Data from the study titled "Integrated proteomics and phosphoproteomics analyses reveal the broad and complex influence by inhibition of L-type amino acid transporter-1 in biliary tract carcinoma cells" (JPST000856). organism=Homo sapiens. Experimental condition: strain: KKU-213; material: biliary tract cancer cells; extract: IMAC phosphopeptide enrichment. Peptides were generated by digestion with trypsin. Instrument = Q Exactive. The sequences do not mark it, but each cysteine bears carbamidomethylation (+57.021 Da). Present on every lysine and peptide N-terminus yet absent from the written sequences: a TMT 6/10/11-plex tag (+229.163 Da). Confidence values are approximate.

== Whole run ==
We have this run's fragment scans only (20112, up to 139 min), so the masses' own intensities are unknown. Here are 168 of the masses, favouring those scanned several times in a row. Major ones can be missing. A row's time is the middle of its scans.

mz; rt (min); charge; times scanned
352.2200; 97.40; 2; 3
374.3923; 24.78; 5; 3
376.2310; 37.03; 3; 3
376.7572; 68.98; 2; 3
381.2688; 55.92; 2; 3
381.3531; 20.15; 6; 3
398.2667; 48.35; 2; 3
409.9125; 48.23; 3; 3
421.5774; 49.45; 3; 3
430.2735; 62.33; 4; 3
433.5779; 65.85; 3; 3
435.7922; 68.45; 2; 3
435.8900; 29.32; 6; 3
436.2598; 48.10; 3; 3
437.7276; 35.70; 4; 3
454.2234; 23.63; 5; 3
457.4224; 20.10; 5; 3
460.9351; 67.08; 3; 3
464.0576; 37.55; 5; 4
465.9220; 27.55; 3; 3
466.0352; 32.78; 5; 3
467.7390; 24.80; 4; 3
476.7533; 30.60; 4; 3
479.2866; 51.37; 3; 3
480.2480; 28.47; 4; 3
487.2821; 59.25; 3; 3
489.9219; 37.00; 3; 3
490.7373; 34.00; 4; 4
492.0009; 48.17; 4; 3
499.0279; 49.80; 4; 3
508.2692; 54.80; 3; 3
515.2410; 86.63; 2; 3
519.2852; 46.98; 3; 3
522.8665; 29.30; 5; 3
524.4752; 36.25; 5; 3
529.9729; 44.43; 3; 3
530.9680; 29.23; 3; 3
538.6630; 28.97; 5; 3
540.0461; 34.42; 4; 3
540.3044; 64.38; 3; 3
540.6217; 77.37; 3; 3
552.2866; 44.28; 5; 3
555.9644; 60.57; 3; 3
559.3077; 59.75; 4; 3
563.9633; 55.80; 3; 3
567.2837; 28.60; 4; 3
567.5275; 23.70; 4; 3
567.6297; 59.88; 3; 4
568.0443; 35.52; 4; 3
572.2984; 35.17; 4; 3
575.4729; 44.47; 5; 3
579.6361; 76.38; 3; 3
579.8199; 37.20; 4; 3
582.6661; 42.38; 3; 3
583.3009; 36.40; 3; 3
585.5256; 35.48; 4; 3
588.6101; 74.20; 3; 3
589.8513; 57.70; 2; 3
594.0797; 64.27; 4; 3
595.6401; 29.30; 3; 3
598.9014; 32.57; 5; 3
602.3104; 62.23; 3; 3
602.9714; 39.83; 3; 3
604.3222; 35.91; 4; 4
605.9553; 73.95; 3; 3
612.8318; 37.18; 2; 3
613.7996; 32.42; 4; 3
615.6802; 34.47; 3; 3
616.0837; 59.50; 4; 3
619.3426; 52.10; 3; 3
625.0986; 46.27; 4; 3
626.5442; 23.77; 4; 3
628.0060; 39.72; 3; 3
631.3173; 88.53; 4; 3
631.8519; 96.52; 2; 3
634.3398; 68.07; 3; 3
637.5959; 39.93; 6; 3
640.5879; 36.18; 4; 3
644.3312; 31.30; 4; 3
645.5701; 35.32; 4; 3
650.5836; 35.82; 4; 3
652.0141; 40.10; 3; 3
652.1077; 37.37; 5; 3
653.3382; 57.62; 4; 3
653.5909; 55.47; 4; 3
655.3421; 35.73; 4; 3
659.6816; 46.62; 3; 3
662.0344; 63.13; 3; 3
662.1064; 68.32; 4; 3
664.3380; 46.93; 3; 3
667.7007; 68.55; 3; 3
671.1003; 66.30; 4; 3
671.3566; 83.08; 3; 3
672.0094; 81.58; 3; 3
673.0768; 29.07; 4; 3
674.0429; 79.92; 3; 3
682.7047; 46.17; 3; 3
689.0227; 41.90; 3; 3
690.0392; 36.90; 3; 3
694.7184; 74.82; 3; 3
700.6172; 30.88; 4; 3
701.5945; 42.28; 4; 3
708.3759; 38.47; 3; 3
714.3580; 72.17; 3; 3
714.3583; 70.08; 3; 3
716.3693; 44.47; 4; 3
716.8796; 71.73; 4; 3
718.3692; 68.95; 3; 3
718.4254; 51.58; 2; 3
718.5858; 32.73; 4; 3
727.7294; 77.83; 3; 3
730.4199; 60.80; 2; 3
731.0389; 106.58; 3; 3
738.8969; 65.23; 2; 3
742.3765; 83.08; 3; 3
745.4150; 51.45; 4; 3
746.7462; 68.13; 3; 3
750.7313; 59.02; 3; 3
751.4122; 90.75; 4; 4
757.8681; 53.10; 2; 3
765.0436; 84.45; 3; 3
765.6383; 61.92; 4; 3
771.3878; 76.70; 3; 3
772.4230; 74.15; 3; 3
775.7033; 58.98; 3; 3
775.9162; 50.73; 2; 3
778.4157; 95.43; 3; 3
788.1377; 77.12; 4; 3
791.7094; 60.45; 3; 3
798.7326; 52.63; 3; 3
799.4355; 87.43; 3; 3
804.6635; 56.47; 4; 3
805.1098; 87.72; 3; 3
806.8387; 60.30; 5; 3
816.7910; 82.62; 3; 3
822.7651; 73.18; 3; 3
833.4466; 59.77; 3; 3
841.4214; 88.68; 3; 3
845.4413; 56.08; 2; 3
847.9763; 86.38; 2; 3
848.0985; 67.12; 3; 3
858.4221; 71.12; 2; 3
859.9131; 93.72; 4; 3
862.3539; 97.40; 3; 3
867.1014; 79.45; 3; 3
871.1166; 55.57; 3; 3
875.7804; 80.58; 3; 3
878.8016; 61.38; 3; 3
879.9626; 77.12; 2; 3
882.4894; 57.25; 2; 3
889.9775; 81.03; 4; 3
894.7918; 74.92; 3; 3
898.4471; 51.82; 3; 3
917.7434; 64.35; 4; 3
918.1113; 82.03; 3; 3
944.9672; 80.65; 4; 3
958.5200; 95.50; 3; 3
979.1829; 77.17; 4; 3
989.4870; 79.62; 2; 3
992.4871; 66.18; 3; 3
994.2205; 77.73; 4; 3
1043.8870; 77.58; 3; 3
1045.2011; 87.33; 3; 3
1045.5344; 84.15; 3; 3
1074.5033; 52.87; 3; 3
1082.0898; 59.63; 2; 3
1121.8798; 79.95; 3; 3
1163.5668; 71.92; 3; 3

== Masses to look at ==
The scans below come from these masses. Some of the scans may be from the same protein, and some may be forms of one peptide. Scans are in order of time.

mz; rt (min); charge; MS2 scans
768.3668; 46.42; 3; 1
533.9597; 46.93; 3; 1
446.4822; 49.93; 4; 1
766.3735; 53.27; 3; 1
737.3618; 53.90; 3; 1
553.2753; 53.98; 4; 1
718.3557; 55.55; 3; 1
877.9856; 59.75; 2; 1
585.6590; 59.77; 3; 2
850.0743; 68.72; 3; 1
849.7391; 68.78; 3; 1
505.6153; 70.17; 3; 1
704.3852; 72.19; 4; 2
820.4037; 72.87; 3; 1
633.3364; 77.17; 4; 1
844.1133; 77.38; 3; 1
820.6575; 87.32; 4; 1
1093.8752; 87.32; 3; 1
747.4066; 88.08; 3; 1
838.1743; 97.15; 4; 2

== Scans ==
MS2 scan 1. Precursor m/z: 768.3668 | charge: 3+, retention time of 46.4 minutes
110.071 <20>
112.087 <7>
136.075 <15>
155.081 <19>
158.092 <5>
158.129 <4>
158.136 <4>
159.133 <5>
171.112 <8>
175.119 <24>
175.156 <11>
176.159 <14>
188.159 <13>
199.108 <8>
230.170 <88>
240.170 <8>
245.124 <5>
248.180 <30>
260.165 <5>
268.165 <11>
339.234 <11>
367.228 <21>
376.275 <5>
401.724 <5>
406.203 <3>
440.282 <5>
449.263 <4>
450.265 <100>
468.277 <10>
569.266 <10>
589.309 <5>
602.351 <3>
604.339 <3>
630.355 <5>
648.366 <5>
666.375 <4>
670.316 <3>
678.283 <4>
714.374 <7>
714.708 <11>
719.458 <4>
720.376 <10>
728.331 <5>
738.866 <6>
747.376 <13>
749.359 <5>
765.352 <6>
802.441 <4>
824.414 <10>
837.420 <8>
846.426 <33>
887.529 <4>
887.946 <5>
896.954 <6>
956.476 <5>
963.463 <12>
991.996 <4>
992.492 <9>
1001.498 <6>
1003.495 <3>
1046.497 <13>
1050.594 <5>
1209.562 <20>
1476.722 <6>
Identified fragments:
ion	m/z
y1 +R	175.119
y4 +GSS	406.203
y5 +Y	569.266
y6 +T	670.316
b1 +H	367.228
b2 +T	468.277
y1-NH3	158.092
y2-NH3	245.124
y7-H2O	749.359
y9-NH3	963.463
b2-H2O	450.265
b4-H3PO4	648.366
b4-H2O	728.331
b6-H3PO4	802.441
b6-H3PO4 2+	401.724
a1	339.234
a2	440.282
internal PGI	268.165
H immonium	110.071
R-NH3 immonium	112.087
Y immonium	136.075
tag ion	230.170
Sequence: HTPT(ph)PGIYM(ox)GRPTYGSSR
Certainty: fair
Next best: HT(ph)PTPGIYM(ox)GRPTYGSSR (speculative)
Localization is not certain.

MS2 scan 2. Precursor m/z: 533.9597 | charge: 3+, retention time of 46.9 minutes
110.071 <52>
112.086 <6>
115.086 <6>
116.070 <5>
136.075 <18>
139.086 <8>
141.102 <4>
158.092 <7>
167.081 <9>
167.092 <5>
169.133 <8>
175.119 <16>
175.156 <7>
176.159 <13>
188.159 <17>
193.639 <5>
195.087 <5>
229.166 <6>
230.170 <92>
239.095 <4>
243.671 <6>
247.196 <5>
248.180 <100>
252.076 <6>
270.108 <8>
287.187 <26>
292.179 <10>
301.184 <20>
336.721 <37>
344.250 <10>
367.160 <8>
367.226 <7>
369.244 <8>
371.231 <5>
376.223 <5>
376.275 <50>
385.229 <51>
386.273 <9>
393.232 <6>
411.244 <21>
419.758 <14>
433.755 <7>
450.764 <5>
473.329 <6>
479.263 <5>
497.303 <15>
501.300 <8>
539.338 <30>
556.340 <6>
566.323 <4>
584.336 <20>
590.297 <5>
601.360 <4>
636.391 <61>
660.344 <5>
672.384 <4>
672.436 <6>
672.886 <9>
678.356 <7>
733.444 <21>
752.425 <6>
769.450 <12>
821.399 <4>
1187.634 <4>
Identified fragments:
ion	m/z
y1 +K	376.275
y2 +Y	539.338
y3 +P	636.391
y4 +P	733.444
y4 2+	367.226
b1 +R	386.273
b1 2+	193.639
b3 +QS	601.360
b3 2+	301.184
b2-NH3	497.303
b3-NH3	584.336
b3-H2O 2+	292.179
b5-H3PO4	769.450
b5-H3PO4 2+	385.229
b6-H3PO4 2+	433.755
parent-H3PO4 3+	501.300
R-NH3 immonium	112.086
Y immonium	136.075
tag ion	230.170
Sequence: RQSVS(ph)PPYK
Certainty: firm

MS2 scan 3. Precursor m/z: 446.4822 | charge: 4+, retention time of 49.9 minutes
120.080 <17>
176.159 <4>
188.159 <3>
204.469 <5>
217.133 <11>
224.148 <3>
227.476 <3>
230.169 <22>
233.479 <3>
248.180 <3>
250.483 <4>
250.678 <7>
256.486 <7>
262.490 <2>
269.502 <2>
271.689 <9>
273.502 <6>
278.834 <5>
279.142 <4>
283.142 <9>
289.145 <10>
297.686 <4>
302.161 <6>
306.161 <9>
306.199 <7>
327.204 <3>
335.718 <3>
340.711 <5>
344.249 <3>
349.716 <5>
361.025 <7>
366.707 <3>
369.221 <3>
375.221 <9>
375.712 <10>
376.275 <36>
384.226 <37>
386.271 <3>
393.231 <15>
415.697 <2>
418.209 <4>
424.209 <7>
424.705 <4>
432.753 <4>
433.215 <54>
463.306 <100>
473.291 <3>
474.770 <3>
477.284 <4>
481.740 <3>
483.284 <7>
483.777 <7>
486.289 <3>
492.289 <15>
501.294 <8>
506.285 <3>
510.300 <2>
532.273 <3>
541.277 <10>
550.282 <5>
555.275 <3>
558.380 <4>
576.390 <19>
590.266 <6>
Identified fragments:
ion	m/z
y1 +K	376.275
y2 +S	463.306
y3 +L	576.390
b1 +R	386.271
b2 2+ +R	271.689
y3-H2O	558.380
b3-H3PO4 2+	306.199
b4-H3PO4 2+	349.716
b5-H3PO4 2+	433.215
b6-H3PO4 2+	481.740
b7-H3PO4 2+	555.275
F immonium	120.080
tag ion	230.169
Sequence: RRS(ph)SS(ph)PFLSK
Certainty: fair
Next best: RRSS(ph)S(ph)PFLSK (speculative)
Localization is not certain.

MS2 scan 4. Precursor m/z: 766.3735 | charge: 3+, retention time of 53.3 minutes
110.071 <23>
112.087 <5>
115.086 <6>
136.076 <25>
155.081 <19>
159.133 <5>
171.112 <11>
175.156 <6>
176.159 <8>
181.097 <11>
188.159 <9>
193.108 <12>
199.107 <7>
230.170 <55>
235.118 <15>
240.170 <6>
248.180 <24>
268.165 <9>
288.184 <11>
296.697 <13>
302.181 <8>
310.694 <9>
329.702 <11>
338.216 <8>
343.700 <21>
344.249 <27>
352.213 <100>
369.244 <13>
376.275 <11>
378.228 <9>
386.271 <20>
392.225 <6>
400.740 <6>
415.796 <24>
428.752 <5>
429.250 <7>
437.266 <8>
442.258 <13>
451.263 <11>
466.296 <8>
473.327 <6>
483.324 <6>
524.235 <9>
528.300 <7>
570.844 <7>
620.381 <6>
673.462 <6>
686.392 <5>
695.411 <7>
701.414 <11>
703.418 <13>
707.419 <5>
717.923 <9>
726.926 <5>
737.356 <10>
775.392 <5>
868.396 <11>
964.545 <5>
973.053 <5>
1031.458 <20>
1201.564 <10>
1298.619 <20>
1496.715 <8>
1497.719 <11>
Identified fragments:
ion	m/z
y5	524.235
y7 +GR	737.356
y8 +M	868.396
y9 +Y	1031.458
y11 +GI	1201.564
y12 +P	1298.619
y14 +PT	1496.715
b1 +R	386.271
b2 +P	483.324
b3 +H	620.381
b3 2+	310.694
b2-NH3	466.296
b3-NH3 2+	302.181
b4-H3PO4	703.418
b4-H3PO4 2+	352.213
b5-H3PO4 2+	400.740
b6-H3PO4 2+	451.263
b8-H3PO4 2+	528.300
internal PG	155.081
internal GI	171.112
internal PT-H2O	181.097
internal PT	199.107
internal PH	235.118
internal PGI	268.165
H immonium	110.071
R-NH3 immonium	112.087
Y immonium	136.076
tag ion	230.170
y14 iso1	1497.719
Sequence: RPHT(ph)PTPGIYMGRPTYGS
Certainty: firm

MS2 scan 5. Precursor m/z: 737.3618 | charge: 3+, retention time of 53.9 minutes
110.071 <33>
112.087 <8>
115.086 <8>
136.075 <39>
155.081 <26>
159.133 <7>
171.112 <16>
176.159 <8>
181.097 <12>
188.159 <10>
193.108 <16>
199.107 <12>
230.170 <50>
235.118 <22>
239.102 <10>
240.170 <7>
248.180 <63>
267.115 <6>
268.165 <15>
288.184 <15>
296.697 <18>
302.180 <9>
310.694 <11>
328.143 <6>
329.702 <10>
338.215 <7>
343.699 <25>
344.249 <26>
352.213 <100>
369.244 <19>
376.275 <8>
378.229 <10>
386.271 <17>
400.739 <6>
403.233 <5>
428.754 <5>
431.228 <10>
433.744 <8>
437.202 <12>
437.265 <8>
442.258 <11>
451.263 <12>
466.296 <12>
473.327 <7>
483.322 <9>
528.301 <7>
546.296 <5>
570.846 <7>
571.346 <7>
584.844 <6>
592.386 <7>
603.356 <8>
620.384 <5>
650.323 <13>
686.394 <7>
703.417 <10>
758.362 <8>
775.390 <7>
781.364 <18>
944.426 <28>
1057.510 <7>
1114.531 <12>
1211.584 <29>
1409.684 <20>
Relative to scan 4, this peptide measures about 87.04 Da lighter. The peaks in common include that scan's b1, b2, b3 and b3 2+. Moved by the same mass: that scan's y5 to 437.202 (y4 here), y7 to 650.323 (y6 here), y8 to 781.364 (y7 here), y9 to 944.426 (y8 here), y11 to 1114.531 (y10 here).
Identified fragments:
ion	m/z
y2 +YG	239.102
y4 +PT	437.202
y6 +GR	650.323
y7 +M	781.364
y8 +Y	944.426
y9 +I	1057.510
y10 +G	1114.531
y11 +P	1211.584
y13 +PT	1409.684
b1 +R	386.271
b2 +P	483.322
b3 +H	620.384
b3 2+	310.694
b2-NH3	466.296
b3-NH3	603.356
b3-NH3 2+	302.180
b4-H3PO4	703.417
b4-H3PO4 2+	352.213
b5-H3PO4 2+	400.739
b6-H3PO4 2+	451.263
b8-H3PO4 2+	528.301
b9-H3PO4 2+	584.844
a3	592.386
internal PG	155.081
internal GI	171.112
internal PT-H2O	181.097
internal PT	199.107
internal PH	235.118
internal PGI	268.165
internal PGIY	431.228
H immonium	110.071
R-NH3 immonium	112.087
Y immonium	136.075
tag ion	230.170
Sequence: RPHT(ph)PTPGIYMGRPTYG
Certainty: firm

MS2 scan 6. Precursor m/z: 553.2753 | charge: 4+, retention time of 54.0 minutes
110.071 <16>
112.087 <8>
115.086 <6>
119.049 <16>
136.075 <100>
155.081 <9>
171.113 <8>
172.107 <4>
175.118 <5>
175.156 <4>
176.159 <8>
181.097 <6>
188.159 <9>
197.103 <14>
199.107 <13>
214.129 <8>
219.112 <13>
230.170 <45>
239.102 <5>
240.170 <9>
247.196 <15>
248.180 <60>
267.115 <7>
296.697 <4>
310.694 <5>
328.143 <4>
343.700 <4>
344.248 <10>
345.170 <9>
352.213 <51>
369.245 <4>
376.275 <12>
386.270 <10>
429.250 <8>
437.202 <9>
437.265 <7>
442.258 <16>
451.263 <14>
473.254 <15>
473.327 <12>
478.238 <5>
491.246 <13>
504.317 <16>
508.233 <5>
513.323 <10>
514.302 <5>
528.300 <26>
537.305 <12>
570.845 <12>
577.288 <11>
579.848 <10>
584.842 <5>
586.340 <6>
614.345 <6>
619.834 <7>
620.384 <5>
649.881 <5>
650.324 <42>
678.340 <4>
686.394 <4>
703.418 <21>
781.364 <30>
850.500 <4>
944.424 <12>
Same neutral mass as scan 5, at another charge and at about the same time. The peaks in common include scan 5's b1, b3, b3 2+, y2, y4, y6, y7 and y8.
Identified fragments:
ion	m/z
y2 +YG	239.102
y4 +PT	437.202
y6 +GR	650.324
y7 +M	781.364
y8 +Y	944.424
b1 +R	386.270
b3 +PH	620.384
b3 2+	310.694
b8 2+	577.288
b4-H3PO4	703.418
b4-H3PO4 2+	352.213
b6-H3PO4 2+	451.263
b6-H2O 2+	491.246
b8-H3PO4 2+	528.300
b9-H3PO4 2+	584.842
internal PG	155.081
internal GI	171.113
internal PT-H2O	181.097
internal PT	199.107
internal GR	214.129
internal MGR	345.170
internal YMGR	508.233
H immonium	110.071
R-NH3 immonium	112.087
Y immonium	136.075
tag ion	230.170
Sequence: RPHT(ph)PTPGIYMGRPTYG
Certainty: firm

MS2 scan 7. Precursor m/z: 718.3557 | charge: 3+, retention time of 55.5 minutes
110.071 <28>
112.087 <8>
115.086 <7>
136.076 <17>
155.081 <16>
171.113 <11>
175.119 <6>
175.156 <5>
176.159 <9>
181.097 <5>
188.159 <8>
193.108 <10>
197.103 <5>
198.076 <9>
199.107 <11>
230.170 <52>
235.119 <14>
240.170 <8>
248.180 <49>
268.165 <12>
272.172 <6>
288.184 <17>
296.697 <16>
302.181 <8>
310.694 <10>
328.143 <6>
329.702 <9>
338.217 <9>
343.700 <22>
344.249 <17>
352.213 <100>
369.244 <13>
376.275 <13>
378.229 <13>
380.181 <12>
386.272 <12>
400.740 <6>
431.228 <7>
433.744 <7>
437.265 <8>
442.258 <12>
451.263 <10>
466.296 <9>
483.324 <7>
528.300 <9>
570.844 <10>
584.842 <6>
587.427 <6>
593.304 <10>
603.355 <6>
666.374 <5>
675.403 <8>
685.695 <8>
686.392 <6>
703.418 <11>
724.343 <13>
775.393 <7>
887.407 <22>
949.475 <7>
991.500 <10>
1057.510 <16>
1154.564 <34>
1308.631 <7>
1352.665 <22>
Relative to scan 5, the neutral mass is about 57.02 Da lighter. The peaks in common include that scan's b1, b2 and b3 2+. Moved by the same mass: scan 5's y4 to 380.181 (y3 here), y6 to 593.304 (y5 here), y7 to 724.343 (y6 here), y8 to 887.407 (y7 here), y10 to 1057.510 (y9 here).
Identified fragments:
ion	m/z
y3 +PTY	380.181
y5 +GR	593.304
y6 +M	724.343
y7 +Y	887.407
y9 +GI	1057.510
y10 +P	1154.564
y12 +PT	1352.665
b1 +R	386.272
b2 +P	483.324
b3 2+ +H	310.694
b2-NH3	466.296
b3-NH3	603.355
b3-NH3 2+	302.181
b4-H3PO4	703.418
b4-H3PO4 2+	352.213
b5-H3PO4 2+	400.740
b6-H3PO4 2+	451.263
b8-H3PO4 2+	528.300
b9-H3PO4 2+	584.842
b10-H3PO4 2+	666.374
parent-H3PO4 3+	685.695
internal PG	155.081
internal GI	171.113
internal PT-H2O	181.097
internal PT	199.107
internal PH	235.119
internal PGI	268.165
internal PGIY	431.228
H immonium	110.071
R-NH3 immonium	112.087
Y immonium	136.076
tag ion	230.170
Sequence: RPHT(ph)PTPGIYMGRPTY
Certainty: firm

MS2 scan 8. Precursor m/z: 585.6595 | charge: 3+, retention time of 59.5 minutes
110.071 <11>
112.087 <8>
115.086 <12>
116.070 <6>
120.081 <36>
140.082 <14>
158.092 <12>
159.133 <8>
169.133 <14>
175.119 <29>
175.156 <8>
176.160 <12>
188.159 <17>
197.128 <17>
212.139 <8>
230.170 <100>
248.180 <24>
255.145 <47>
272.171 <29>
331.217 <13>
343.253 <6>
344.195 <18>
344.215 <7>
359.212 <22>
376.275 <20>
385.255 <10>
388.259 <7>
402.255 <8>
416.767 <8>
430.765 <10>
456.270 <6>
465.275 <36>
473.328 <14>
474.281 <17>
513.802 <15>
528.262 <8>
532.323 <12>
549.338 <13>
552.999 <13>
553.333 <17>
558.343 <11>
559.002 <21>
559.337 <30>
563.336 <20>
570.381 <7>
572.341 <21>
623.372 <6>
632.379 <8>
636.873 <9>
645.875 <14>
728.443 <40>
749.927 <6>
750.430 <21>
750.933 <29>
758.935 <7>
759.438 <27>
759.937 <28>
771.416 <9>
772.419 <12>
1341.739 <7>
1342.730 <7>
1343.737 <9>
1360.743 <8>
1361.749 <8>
Identified fragments:
ion	m/z
y1 +R	175.119
y2 +P	272.171
y3 +L	385.255
y4 +F	532.323
y6 +PV	728.443
b1 +E	359.212
b3 2+ +SK	402.255
b4 2+ +G	430.765
y1-NH3	158.092
y2-NH3	255.145
b5-H3PO4 2+	465.275
b6-H3PO4 2+	513.802
b7-H3PO4 2+	563.336
b8-H3PO4 2+	636.873
a1	331.217
parent-H3PO4 3+	552.999
internal PVF	344.195
R-NH3 immonium	112.087
F immonium	120.081
tag ion	230.170
parent-H3PO4 3+ iso1	553.333
Sequence: ESKGS(ph)PVFLPR
Certainty: firm

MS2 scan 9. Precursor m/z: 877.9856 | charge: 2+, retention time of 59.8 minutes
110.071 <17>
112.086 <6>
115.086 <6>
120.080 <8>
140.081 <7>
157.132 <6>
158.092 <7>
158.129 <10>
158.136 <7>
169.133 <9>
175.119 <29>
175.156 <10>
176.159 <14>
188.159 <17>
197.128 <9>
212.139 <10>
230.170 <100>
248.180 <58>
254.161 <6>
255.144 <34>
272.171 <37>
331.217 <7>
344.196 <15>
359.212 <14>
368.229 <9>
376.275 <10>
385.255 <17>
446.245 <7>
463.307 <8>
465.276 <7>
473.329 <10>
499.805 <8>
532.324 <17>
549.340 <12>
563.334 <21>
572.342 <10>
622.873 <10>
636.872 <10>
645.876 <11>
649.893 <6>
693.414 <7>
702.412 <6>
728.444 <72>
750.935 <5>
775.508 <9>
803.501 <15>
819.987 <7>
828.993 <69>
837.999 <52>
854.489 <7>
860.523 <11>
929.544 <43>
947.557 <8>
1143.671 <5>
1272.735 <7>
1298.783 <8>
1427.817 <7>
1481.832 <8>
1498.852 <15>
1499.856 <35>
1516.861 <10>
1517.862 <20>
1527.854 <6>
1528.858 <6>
Same neutral mass as scan 8, at another charge and at about the same time. Shared peaks include that scan's b1, y1, y2, y3, y4 and y6.
Identified fragments:
ion	m/z
y1 +R	175.119
y2 +P	272.171
y3 +L	385.255
y4 +F	532.324
y6 +PV	728.444
b1 +E	359.212
b2 +S	446.245
b3 +K	803.501
b4 +G	860.523
y1-NH3	158.092
y2-H2O	254.161
y2-NH3	255.144
y3-NH3	368.229
y8-H3PO4	854.489
y10-H3PO4	1298.783
y10-H3PO4 2+	649.893
b5-H3PO4	929.544
b5-H3PO4 2+	465.276
b7-H3PO4 2+	563.334
b8-H3PO4	1272.735
b8-H3PO4 2+	636.872
b9-H3PO4 2+	693.414
a1	331.217
a3	775.508
parent-H3PO4 2+	828.993
internal PV-CO	169.133
internal PV	197.128
internal PVF	344.196
R-NH3 immonium	112.086
F immonium	120.080
tag ion	230.170
Sequence: ESKGS(ph)PVFLPR
Certainty: firm

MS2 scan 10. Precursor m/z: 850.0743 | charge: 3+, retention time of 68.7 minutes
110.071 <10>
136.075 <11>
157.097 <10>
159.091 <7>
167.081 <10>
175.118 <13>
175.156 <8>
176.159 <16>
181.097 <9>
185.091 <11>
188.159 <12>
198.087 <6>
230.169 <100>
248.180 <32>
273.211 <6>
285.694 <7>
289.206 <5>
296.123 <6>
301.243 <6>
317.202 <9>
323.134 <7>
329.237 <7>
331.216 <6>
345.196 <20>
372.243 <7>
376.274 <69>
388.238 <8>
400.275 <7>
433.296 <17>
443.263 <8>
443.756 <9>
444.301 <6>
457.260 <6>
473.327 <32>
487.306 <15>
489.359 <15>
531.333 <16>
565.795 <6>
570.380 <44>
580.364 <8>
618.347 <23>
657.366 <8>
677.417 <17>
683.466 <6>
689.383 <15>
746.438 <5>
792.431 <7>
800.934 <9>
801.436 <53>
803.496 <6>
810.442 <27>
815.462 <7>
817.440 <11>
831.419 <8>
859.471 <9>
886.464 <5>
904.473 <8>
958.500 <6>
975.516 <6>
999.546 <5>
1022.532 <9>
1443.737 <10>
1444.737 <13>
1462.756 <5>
Identified fragments:
ion	m/z
y1 +K	376.274
y2 +G	433.296
y3 +F	580.364
y4 +P	677.417
b1 +V	329.237
b2 +A	400.275
b3 +S	487.306
b4 +M	618.347
b5 +A	689.383
b6 +Q	817.440
b7 +S	904.473
b8 +A	975.516
y5-H3PO4	746.438
b7-H2O	886.464
a1	301.243
tag ion	230.169
Sequence: VASMAQSAPSEAPSCS(ph)PFGK with an M+1 precursor
Certainty: good
Next best: VASMAQSAPSEAPS(ph)CSPFGK with an M+1 precursor (speculative)
Localization is not certain.

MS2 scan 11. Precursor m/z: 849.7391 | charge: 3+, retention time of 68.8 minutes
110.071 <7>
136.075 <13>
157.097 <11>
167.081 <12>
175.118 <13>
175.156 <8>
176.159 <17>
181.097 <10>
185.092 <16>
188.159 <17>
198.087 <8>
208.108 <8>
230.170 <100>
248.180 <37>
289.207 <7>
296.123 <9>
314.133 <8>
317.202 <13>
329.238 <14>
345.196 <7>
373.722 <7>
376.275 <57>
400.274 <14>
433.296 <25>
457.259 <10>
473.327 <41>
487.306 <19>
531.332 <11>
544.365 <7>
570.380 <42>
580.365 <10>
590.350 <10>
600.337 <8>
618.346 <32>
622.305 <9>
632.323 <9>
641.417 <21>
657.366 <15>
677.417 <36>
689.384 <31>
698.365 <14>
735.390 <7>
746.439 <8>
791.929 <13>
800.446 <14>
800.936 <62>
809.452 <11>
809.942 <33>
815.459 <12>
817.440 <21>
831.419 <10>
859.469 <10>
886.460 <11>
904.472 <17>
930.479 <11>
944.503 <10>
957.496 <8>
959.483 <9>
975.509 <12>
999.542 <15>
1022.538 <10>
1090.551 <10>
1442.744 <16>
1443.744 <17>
Identified fragments:
ion	m/z
y1 +K	376.275
y2 +G	433.296
y3 +F	580.365
y4 +P	677.417
b1 +V	329.238
b2 +A	400.274
b3 +S	487.306
b4 +M	618.346
b5 +A	689.384
b6 +Q	817.440
b7 +S	904.472
b8 +A	975.509
y5-H3PO4	746.439
y5-H3PO4 2+	373.722
y8-H3PO4	1090.551
b4-H2O	600.337
b7-H2O	886.460
b8-H2O	957.496
a4	590.350
internal PSE-H2O	296.123
internal PSE	314.133
tag ion	230.170
Sequence: VASMAQSAPSEAPSCS(ph)PFGK
Certainty: good

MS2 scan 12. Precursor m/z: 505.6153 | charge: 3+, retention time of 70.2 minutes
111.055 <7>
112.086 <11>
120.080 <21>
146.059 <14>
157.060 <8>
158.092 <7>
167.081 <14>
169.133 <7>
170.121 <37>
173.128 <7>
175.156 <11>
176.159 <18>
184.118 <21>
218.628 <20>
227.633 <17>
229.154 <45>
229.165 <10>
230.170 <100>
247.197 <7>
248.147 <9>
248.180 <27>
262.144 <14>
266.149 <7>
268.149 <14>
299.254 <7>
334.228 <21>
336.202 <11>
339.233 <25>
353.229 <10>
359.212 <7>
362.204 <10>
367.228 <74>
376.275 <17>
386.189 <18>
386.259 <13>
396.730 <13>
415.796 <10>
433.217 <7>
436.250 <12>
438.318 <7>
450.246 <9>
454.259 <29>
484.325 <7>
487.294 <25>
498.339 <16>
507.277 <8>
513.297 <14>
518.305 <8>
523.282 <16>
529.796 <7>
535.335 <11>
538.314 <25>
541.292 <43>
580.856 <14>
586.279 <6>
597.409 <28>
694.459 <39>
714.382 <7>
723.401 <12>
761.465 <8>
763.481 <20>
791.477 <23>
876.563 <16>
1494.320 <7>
Identified fragments:
ion	m/z
y2 +PL	229.154
y4 +RL	498.339
y5 +V	597.409
y6 +P	694.459
b1 +H	367.228
b1 2+	184.118
b2 +S	454.259
b2 2+	227.633
b3 +S	541.292
y7-H3PO4	763.481
y8-H3PO4	876.563
b2-H2O	436.250
b2-H2O 2+	218.628
b3-H2O	523.282
b3-H2O 2+	262.144
b5-H3PO4	723.401
b5-H3PO4 2+	362.204
b8-H3PO4 2+	538.314
a1	339.233
a3	513.297
internal PVR	353.229
R-NH3 immonium	112.086
tag ion	230.170
Sequence: HSSIS(ph)PVRLPL
Certainty: good

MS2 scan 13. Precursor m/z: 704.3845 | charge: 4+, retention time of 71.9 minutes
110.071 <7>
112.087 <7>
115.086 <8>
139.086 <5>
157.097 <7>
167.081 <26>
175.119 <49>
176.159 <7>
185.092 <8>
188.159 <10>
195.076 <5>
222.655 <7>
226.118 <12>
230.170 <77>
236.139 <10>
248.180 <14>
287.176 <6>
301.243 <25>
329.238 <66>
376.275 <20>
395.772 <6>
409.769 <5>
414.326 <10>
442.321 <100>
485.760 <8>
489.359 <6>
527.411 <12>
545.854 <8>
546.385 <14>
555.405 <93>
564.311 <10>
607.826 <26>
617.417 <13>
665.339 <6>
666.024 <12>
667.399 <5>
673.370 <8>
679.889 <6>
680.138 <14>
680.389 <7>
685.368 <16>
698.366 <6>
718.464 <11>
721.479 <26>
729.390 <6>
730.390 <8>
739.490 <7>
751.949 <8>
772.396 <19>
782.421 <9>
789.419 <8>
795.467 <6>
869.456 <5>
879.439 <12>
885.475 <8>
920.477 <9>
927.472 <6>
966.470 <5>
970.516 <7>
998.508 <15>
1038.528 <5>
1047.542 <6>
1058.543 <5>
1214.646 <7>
Identified fragments:
ion	m/z
y1 +R	175.119
y3 2+ +LR	222.655
y4 2+ +E	287.176
y6 +SE	789.419
y9 2+ +PQL	564.311
y10 +S	1214.646
y10 2+	607.826
y11 2+ +D	665.339
y15 3+	666.024
b1 +V	329.238
b2 +I	442.321
b3 +I	555.405
y6-NH3	772.396
y7-NH3	885.475
b5-H3PO4	721.479
b10-H3PO4 2+	751.949
b11-H3PO4 2+	795.467
a1	301.243
a2	414.326
a3	527.411
parent-H3PO4 4+	679.889
internal SP-CO	157.097
internal SP-H2O	167.081
internal SP	185.092
internal PQ	226.118
internal PPKD	667.399
internal PKDD	685.368
internal PPKDD	782.421
internal PPKDDS	869.456
R-NH3 immonium	112.087
tag ion	230.170
parent-H3PO4 4+ iso1	680.138
parent-H3PO4 4+ iso2	680.389
Sequence: VIIPS(ph)PPKDDSPQLSEELRR
Certainty: firm

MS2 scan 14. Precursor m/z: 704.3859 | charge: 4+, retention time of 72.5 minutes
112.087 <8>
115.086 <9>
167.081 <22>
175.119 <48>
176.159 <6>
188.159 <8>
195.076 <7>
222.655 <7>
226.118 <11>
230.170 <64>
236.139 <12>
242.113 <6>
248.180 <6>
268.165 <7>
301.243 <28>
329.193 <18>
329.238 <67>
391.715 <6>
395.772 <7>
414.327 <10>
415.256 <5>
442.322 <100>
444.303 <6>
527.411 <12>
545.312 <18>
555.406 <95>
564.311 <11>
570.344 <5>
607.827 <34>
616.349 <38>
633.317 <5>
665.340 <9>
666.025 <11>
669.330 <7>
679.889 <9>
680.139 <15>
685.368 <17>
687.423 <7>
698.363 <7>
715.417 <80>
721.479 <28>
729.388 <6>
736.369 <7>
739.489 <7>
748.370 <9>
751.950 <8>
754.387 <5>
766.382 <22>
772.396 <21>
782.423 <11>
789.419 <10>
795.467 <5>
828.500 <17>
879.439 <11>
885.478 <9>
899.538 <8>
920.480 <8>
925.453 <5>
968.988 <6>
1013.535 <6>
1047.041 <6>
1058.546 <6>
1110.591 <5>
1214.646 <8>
Same precursor as scan 13. The peaks in common include that scan's y1, y3 2+, y6, y9 2+, y10, y10 2+, y11 2+ and y15 3+.
Identified fragments:
ion	m/z
y1 +R	175.119
y3 +LR	444.303
y3 2+	222.655
y6 +SEE	789.419
y9 2+ +PQL	564.311
y10 +S	1214.646
y10 2+	607.827
y11 2+ +D	665.340
y15 3+	666.025
b1 +V	329.238
b2 +I	442.322
b3 +I	555.406
y6-NH3	772.396
y7-NH3	885.478
y9-NH3	1110.591
b5-H3PO4	721.479
b10-H3PO4 2+	751.950
b11-H3PO4 2+	795.467
a1	301.243
a2	414.327
a3	527.411
parent-H3PO4 4+	679.889
internal PQ	226.118
internal PKD	570.344
internal PKDD	685.368
internal PPKDD	782.423
R-NH3 immonium	112.087
tag ion	230.170
parent-H3PO4 4+ iso1	680.139
Sequence: VIIPS(ph)PPKDDSPQLSEELRR
Certainty: firm

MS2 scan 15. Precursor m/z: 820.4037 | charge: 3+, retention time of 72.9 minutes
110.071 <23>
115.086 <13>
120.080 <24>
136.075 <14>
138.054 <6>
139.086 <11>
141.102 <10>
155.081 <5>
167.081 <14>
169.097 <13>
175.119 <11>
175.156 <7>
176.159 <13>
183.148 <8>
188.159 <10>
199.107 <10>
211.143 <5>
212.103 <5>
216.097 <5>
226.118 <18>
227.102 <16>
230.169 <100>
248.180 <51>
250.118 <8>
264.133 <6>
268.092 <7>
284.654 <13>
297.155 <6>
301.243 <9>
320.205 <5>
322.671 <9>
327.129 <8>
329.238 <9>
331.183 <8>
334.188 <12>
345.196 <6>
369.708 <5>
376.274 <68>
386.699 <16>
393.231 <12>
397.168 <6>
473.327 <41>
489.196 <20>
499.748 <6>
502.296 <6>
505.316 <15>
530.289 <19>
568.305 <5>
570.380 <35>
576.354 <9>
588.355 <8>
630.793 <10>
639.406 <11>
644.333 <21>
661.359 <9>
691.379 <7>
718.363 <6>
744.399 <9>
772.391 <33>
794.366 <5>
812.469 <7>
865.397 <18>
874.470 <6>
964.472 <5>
Identified fragments:
ion	m/z
y1 +K	376.274
y2 +P	473.327
y3 +P	570.380
b1 +Y	393.231
b2 +H	530.289
b3 +N	644.333
b3 2+	322.671
b4 +Q	772.391
b4 2+	386.699
b6 2+ +PE	499.748
b8 2+ +FD	630.793
y4-H3PO4	639.406
y4-H3PO4 2+	320.205
a2	502.296
a4	744.399
internal PEFD	489.196
H immonium	110.071
F immonium	120.080
Y immonium	136.075
tag ion	230.169
Sequence: YHNQPEFDVFSQS(ph)PPK with an M+1 precursor
Certainty: good

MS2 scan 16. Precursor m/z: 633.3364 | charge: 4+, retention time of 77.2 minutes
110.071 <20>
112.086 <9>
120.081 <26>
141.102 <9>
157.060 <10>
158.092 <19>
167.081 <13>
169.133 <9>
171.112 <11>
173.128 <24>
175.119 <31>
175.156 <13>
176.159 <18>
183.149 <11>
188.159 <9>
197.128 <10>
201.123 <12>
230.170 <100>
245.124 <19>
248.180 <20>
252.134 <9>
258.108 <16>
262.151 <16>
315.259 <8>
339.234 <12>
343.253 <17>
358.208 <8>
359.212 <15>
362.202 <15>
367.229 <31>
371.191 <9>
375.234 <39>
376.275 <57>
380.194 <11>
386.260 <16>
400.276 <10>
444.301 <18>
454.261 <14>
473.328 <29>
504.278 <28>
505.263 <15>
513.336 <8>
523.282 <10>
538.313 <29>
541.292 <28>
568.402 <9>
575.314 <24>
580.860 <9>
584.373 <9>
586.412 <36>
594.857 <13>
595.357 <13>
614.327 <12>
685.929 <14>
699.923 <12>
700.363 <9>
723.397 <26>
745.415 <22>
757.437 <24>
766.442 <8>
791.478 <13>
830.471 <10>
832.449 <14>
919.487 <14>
Compared with scan 12, this peptide measures about 1015.49 Da heavier. The peaks in common include scan 12's b1, b2 and b3.
Identified fragments:
ion	m/z
y1 +R	175.119
y2 +S	262.151
y3 +L	375.234
y4 +E	504.278
y5 +A	575.314
y7 +LG	745.415
y8 +S	832.449
y9 +S	919.487
b1 +H	367.229
b2 +S	454.261
b3 +S	541.292
y1-NH3	158.092
y2-NH3	245.124
y3-NH3	358.208
y6-H2O	614.327
b3-H2O	523.282
b5-H3PO4	723.397
b5-H3PO4 2+	362.202
b9-H3PO4 2+	594.857
b11-H3PO4 2+	699.923
b12-H3PO4 2+	757.437
a1	339.234
internal PV-CO	169.133
internal LG	171.112
internal SI-CO	173.128
internal PV	197.128
internal SI	201.123
internal GAE	258.108
internal LGAE	371.191
H immonium	110.071
R-NH3 immonium	112.086
tag ion	230.170
b9-H3PO4 2+ iso1	595.357
Sequence: HSSIS(ph)PVRLPLN(deam)SSLGAELSR
Certainty: fair
Next best: HSSIS(ph)PVRLPLNSSLGAELSR with an M+1 precursor (speculative)
Either deamidation, or the instrument picked a heavier isotope.

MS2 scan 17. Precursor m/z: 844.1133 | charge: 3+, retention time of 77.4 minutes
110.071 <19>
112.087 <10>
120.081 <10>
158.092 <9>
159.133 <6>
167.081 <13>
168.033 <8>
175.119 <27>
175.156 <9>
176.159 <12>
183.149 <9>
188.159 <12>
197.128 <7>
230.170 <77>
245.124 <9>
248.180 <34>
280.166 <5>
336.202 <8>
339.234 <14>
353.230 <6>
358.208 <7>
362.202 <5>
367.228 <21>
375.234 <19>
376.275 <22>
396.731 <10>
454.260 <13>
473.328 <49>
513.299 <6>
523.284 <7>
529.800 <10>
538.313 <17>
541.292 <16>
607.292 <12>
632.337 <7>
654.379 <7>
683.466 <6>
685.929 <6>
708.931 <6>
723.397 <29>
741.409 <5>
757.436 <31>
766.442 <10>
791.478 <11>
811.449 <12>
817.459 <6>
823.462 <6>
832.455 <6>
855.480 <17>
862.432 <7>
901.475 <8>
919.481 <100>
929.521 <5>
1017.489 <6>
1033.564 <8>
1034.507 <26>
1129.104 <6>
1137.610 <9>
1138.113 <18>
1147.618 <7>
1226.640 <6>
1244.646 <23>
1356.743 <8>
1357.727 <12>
Against scan 12, this peptide measures about 1015.49 Da heavier. The peaks in common include that scan's b1, b2 and b3. Shifted by that mass: that scan's y2 to 1244.646 (y12 here).
Identified fragments:
ion	m/z
y1 +R	175.119
y3 +LS	375.234
y6 +GAE	632.337
y8 +SL	832.455
y9 +S	919.481
y10 +N(deam)	1034.507
y12 +PL	1244.646
y13 +L	1357.727
y16 2+ +PVR	855.480
b1 +H	367.228
b2 +S	454.260
b3 +S	541.292
b4 +I	654.379
b7 +S(ph)PV	1017.489
y1-NH3	158.092
y2-NH3	245.124
y3-NH3	358.208
y9-H2O	901.475
y12-H2O	1226.640
y20-H3PO4 2+	1033.564
b3-H2O	523.284
b5-H3PO4	723.397
b5-H3PO4 2+	362.202
b8-H3PO4 2+	538.313
b12-H3PO4 2+	757.436
b16-H3PO4 2+	929.521
a1	339.234
a3	513.299
parent-H3PO4 3+	811.449
internal PV	197.128
internal PVR	353.230
H immonium	110.071
R-NH3 immonium	112.087
tag ion	230.170
Sequence: HSSIS(ph)PVRLPLN(deam)SSLGAELSR
Certainty: good

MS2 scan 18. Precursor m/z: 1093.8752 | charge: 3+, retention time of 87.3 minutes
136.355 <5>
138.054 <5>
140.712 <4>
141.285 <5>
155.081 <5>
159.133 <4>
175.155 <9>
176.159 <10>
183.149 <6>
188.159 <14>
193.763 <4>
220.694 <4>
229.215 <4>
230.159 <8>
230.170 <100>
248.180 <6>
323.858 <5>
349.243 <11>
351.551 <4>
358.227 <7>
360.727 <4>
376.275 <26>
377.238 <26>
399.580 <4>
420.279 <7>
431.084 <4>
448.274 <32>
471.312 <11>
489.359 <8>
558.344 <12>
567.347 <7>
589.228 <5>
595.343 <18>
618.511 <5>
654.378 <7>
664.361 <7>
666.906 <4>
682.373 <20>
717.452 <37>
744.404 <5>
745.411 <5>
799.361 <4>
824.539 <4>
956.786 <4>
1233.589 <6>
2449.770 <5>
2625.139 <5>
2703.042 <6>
Identified fragments:
ion	m/z
y1 +K	376.275
y2 +L	489.359
y4 +PM	717.452
b1 +F	377.238
b2 +A	448.274
b3 +F	595.343
b4 +S	682.373
b4-H2O	664.361
a1	349.243
a2	420.279
a3	567.347
a4	654.378
internal EQKE	744.404
tag ion	230.170
Sequence: FAFSPLS(ph)EEEEEDEQKEPMLK
Certainty: good
Next best: FAFS(ph)PLSEEEEEDEQKEPMLK (speculative)
Localization is not certain.

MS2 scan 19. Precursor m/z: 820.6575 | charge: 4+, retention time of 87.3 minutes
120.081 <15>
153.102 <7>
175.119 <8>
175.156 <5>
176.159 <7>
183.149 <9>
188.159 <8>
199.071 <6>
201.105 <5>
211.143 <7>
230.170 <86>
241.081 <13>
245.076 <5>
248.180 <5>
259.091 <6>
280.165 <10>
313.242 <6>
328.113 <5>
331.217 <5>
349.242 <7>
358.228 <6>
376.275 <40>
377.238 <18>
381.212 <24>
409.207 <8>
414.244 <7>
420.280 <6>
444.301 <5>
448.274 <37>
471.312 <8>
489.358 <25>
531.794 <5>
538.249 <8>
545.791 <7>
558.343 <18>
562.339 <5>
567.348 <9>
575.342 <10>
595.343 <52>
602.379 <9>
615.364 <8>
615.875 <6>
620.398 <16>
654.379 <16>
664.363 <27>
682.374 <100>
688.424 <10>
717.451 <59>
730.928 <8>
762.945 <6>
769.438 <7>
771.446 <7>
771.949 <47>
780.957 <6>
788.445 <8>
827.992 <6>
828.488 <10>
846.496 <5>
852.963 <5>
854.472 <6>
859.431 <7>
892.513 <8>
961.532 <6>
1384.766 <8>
Same neutral mass as scan 18, at another charge and at about the same time. Shared peaks include scan 18's b1, b2, b3, b4, y1, y2 and y4.
Identified fragments:
ion	m/z
y1 +K	376.275
y2 +L	489.358
y3 +M	620.398
y4 +P	717.451
y5 +E	846.496
y6 2+ +K	602.379
y8 2+ +EQ	730.928
y9 2+ +D	788.445
y10 2+ +E	852.963
b1 +F	377.238
b2 +A	448.274
b3 +F	595.343
b4 +S	682.374
b6 +PL	892.513
y5-H2O	828.488
b4-H2O	664.363
b7-H3PO4	961.532
a1	349.242
a2	420.280
a3	567.348
a4	654.379
internal PL-CO	183.149
internal PL	211.143
internal EE-H2O	241.081
internal ED	245.076
internal EE	259.091
internal EQK	615.364
F immonium	120.081
tag ion	230.170
Sequence: FAFSPLS(ph)EEEEEDEQKEPMLK
Certainty: good

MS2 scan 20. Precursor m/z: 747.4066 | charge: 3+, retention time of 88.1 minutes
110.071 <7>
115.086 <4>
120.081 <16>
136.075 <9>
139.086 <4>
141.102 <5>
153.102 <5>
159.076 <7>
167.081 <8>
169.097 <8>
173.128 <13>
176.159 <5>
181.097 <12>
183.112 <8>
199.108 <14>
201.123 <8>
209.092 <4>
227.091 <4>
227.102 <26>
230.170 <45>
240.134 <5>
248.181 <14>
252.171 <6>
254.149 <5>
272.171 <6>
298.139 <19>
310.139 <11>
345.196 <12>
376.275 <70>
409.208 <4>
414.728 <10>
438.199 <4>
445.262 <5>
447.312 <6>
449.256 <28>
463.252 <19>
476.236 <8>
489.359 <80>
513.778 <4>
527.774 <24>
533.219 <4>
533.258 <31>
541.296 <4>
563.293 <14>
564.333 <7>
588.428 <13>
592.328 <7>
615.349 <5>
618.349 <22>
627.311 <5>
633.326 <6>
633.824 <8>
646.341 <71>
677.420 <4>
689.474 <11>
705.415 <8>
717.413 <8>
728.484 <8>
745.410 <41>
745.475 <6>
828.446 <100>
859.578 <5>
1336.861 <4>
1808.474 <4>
Identified fragments:
ion	m/z
y1 +K	376.275
y2 +I	489.359
y3 +V	588.428
y4 +T	689.474
y6 +LG	859.578
b1 +D	345.196
b2 +M	476.236
b3 +G	533.258
b4 +L	646.341
b5 +V	745.410
y5-H2O	728.484
b6-H3PO4	828.446
a4	618.349
a5	717.413
internal AS	159.076
internal SL-CO	173.128
internal SL-H2O	183.112
internal PE-CO	199.108
internal SL	201.123
internal PE-H2O	209.092
internal PE	227.102
internal PEA	298.139
tag ion	230.170
Sequence: DMGLVT(ph)PEAASLGTVIK
Certainty: firm

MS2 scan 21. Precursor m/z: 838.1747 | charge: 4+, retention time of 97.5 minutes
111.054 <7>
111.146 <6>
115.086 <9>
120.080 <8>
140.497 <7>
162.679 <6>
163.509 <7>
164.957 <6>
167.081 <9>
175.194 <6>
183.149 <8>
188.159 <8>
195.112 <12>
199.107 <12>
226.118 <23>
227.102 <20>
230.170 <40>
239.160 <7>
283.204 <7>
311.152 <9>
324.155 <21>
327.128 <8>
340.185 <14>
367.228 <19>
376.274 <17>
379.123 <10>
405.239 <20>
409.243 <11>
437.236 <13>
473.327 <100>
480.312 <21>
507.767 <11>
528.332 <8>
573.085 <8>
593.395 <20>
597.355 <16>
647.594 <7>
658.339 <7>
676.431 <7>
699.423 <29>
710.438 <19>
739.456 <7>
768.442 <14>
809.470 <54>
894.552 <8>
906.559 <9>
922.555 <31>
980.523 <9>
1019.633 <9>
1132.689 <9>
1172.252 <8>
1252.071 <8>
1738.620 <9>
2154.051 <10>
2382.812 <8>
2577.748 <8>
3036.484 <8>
Identified fragments:
ion	m/z
y1 +K	376.274
y2 +P	473.327
y4 +PE	699.423
b1 +H	367.228
b2 +L	480.312
b3 +L	593.395
b5 +TD	809.470
b5 2+	405.239
b6 +L	922.555
b8 +PL	1132.689
y5-H3PO4	768.442
y7-H3PO4	980.523
b4-H2O	676.431
a6	894.552
internal PP	195.112
internal PE-CO	199.107
internal PE	227.102
internal PPE	324.155
internal PGGD	327.128
internal PEL	340.185
internal LPPE	437.236
tag ion	230.170
Sequence: HLLTDLPLPPELPGGDLS(ph)PPDS(ph)PEPK
Certainty: good

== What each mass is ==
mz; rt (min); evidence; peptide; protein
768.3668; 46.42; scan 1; HTPT(ph)PGIYM(ox)GRPTYGSSR (site uncertain); TRA2B
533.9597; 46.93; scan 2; RQSVS(ph)PPYK; CDK12
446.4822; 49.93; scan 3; RRS(ph)SS(ph)PFLSK (site uncertain); CDK12
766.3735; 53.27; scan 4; RPHT(ph)PTPGIYMGRPTYGS; TRA2B
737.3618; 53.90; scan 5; RPHT(ph)PTPGIYMGRPTYG; TRA2B
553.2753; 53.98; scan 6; RPHT(ph)PTPGIYMGRPTYG; TRA2B
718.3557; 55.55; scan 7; RPHT(ph)PTPGIYMGRPTY; TRA2B
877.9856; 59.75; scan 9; ESKGS(ph)PVFLPR; CDK12
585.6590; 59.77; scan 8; ESKGS(ph)PVFLPR; CDK12
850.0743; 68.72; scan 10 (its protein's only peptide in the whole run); VASMAQSAPSEAPSCS(ph)PFGK with an M+1 precursor (site uncertain); MPP1 (rests on one peptide)
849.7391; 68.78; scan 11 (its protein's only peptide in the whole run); VASMAQSAPSEAPSCS(ph)PFGK; MPP1 (rests on one peptide)
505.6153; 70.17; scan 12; HSSIS(ph)PVRLPL; CDK12
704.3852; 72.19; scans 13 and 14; VIIPS(ph)PPKDDSPQLSEELRR; ZNF462
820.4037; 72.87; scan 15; YHNQPEFDVFSQS(ph)PPK with an M+1 precursor; ZNF462
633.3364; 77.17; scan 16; HSSIS(ph)PVRLPLN(deam)SSLGAELSR (uncertain); CDK12
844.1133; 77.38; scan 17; HSSIS(ph)PVRLPLN(deam)SSLGAELSR; CDK12
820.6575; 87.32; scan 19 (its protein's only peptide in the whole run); FAFSPLS(ph)EEEEEDEQKEPMLK; TMEM87A (rests on one peptide)
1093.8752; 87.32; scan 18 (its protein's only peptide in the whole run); FAFSPLS(ph)EEEEEDEQKEPMLK (site uncertain); TMEM87A (rests on one peptide)
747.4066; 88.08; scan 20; DMGLVT(ph)PEAASLGTVIK; CDK12
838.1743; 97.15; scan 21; HLLTDLPLPPELPGGDLS(ph)PPDS(ph)PEPK; CDK12

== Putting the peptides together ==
- Scans 1, 4, 5, 6 and 7: 4 peptides of Transformer-2 protein homolog beta (TRA2B, P62995). These scans cover residues 198-217 of its 288 residues.
- Scans 2, 3, 8, 9, 12, 16, 17, 20 and 21: 7 peptides of Cyclin-dependent kinase 12 (CDK12, Q9NYV4). These scans cover residues 52-68, 272-280, 330-339, 381-401, 419-429 and 664-689 of its 1490 residues.
- Scans 13, 14 and 15: 2 peptides of Zinc finger protein 462 (ZNF462, Q96JM2). These scans cover residues 1599-1614 and 1743-1762 of its 2506 residues.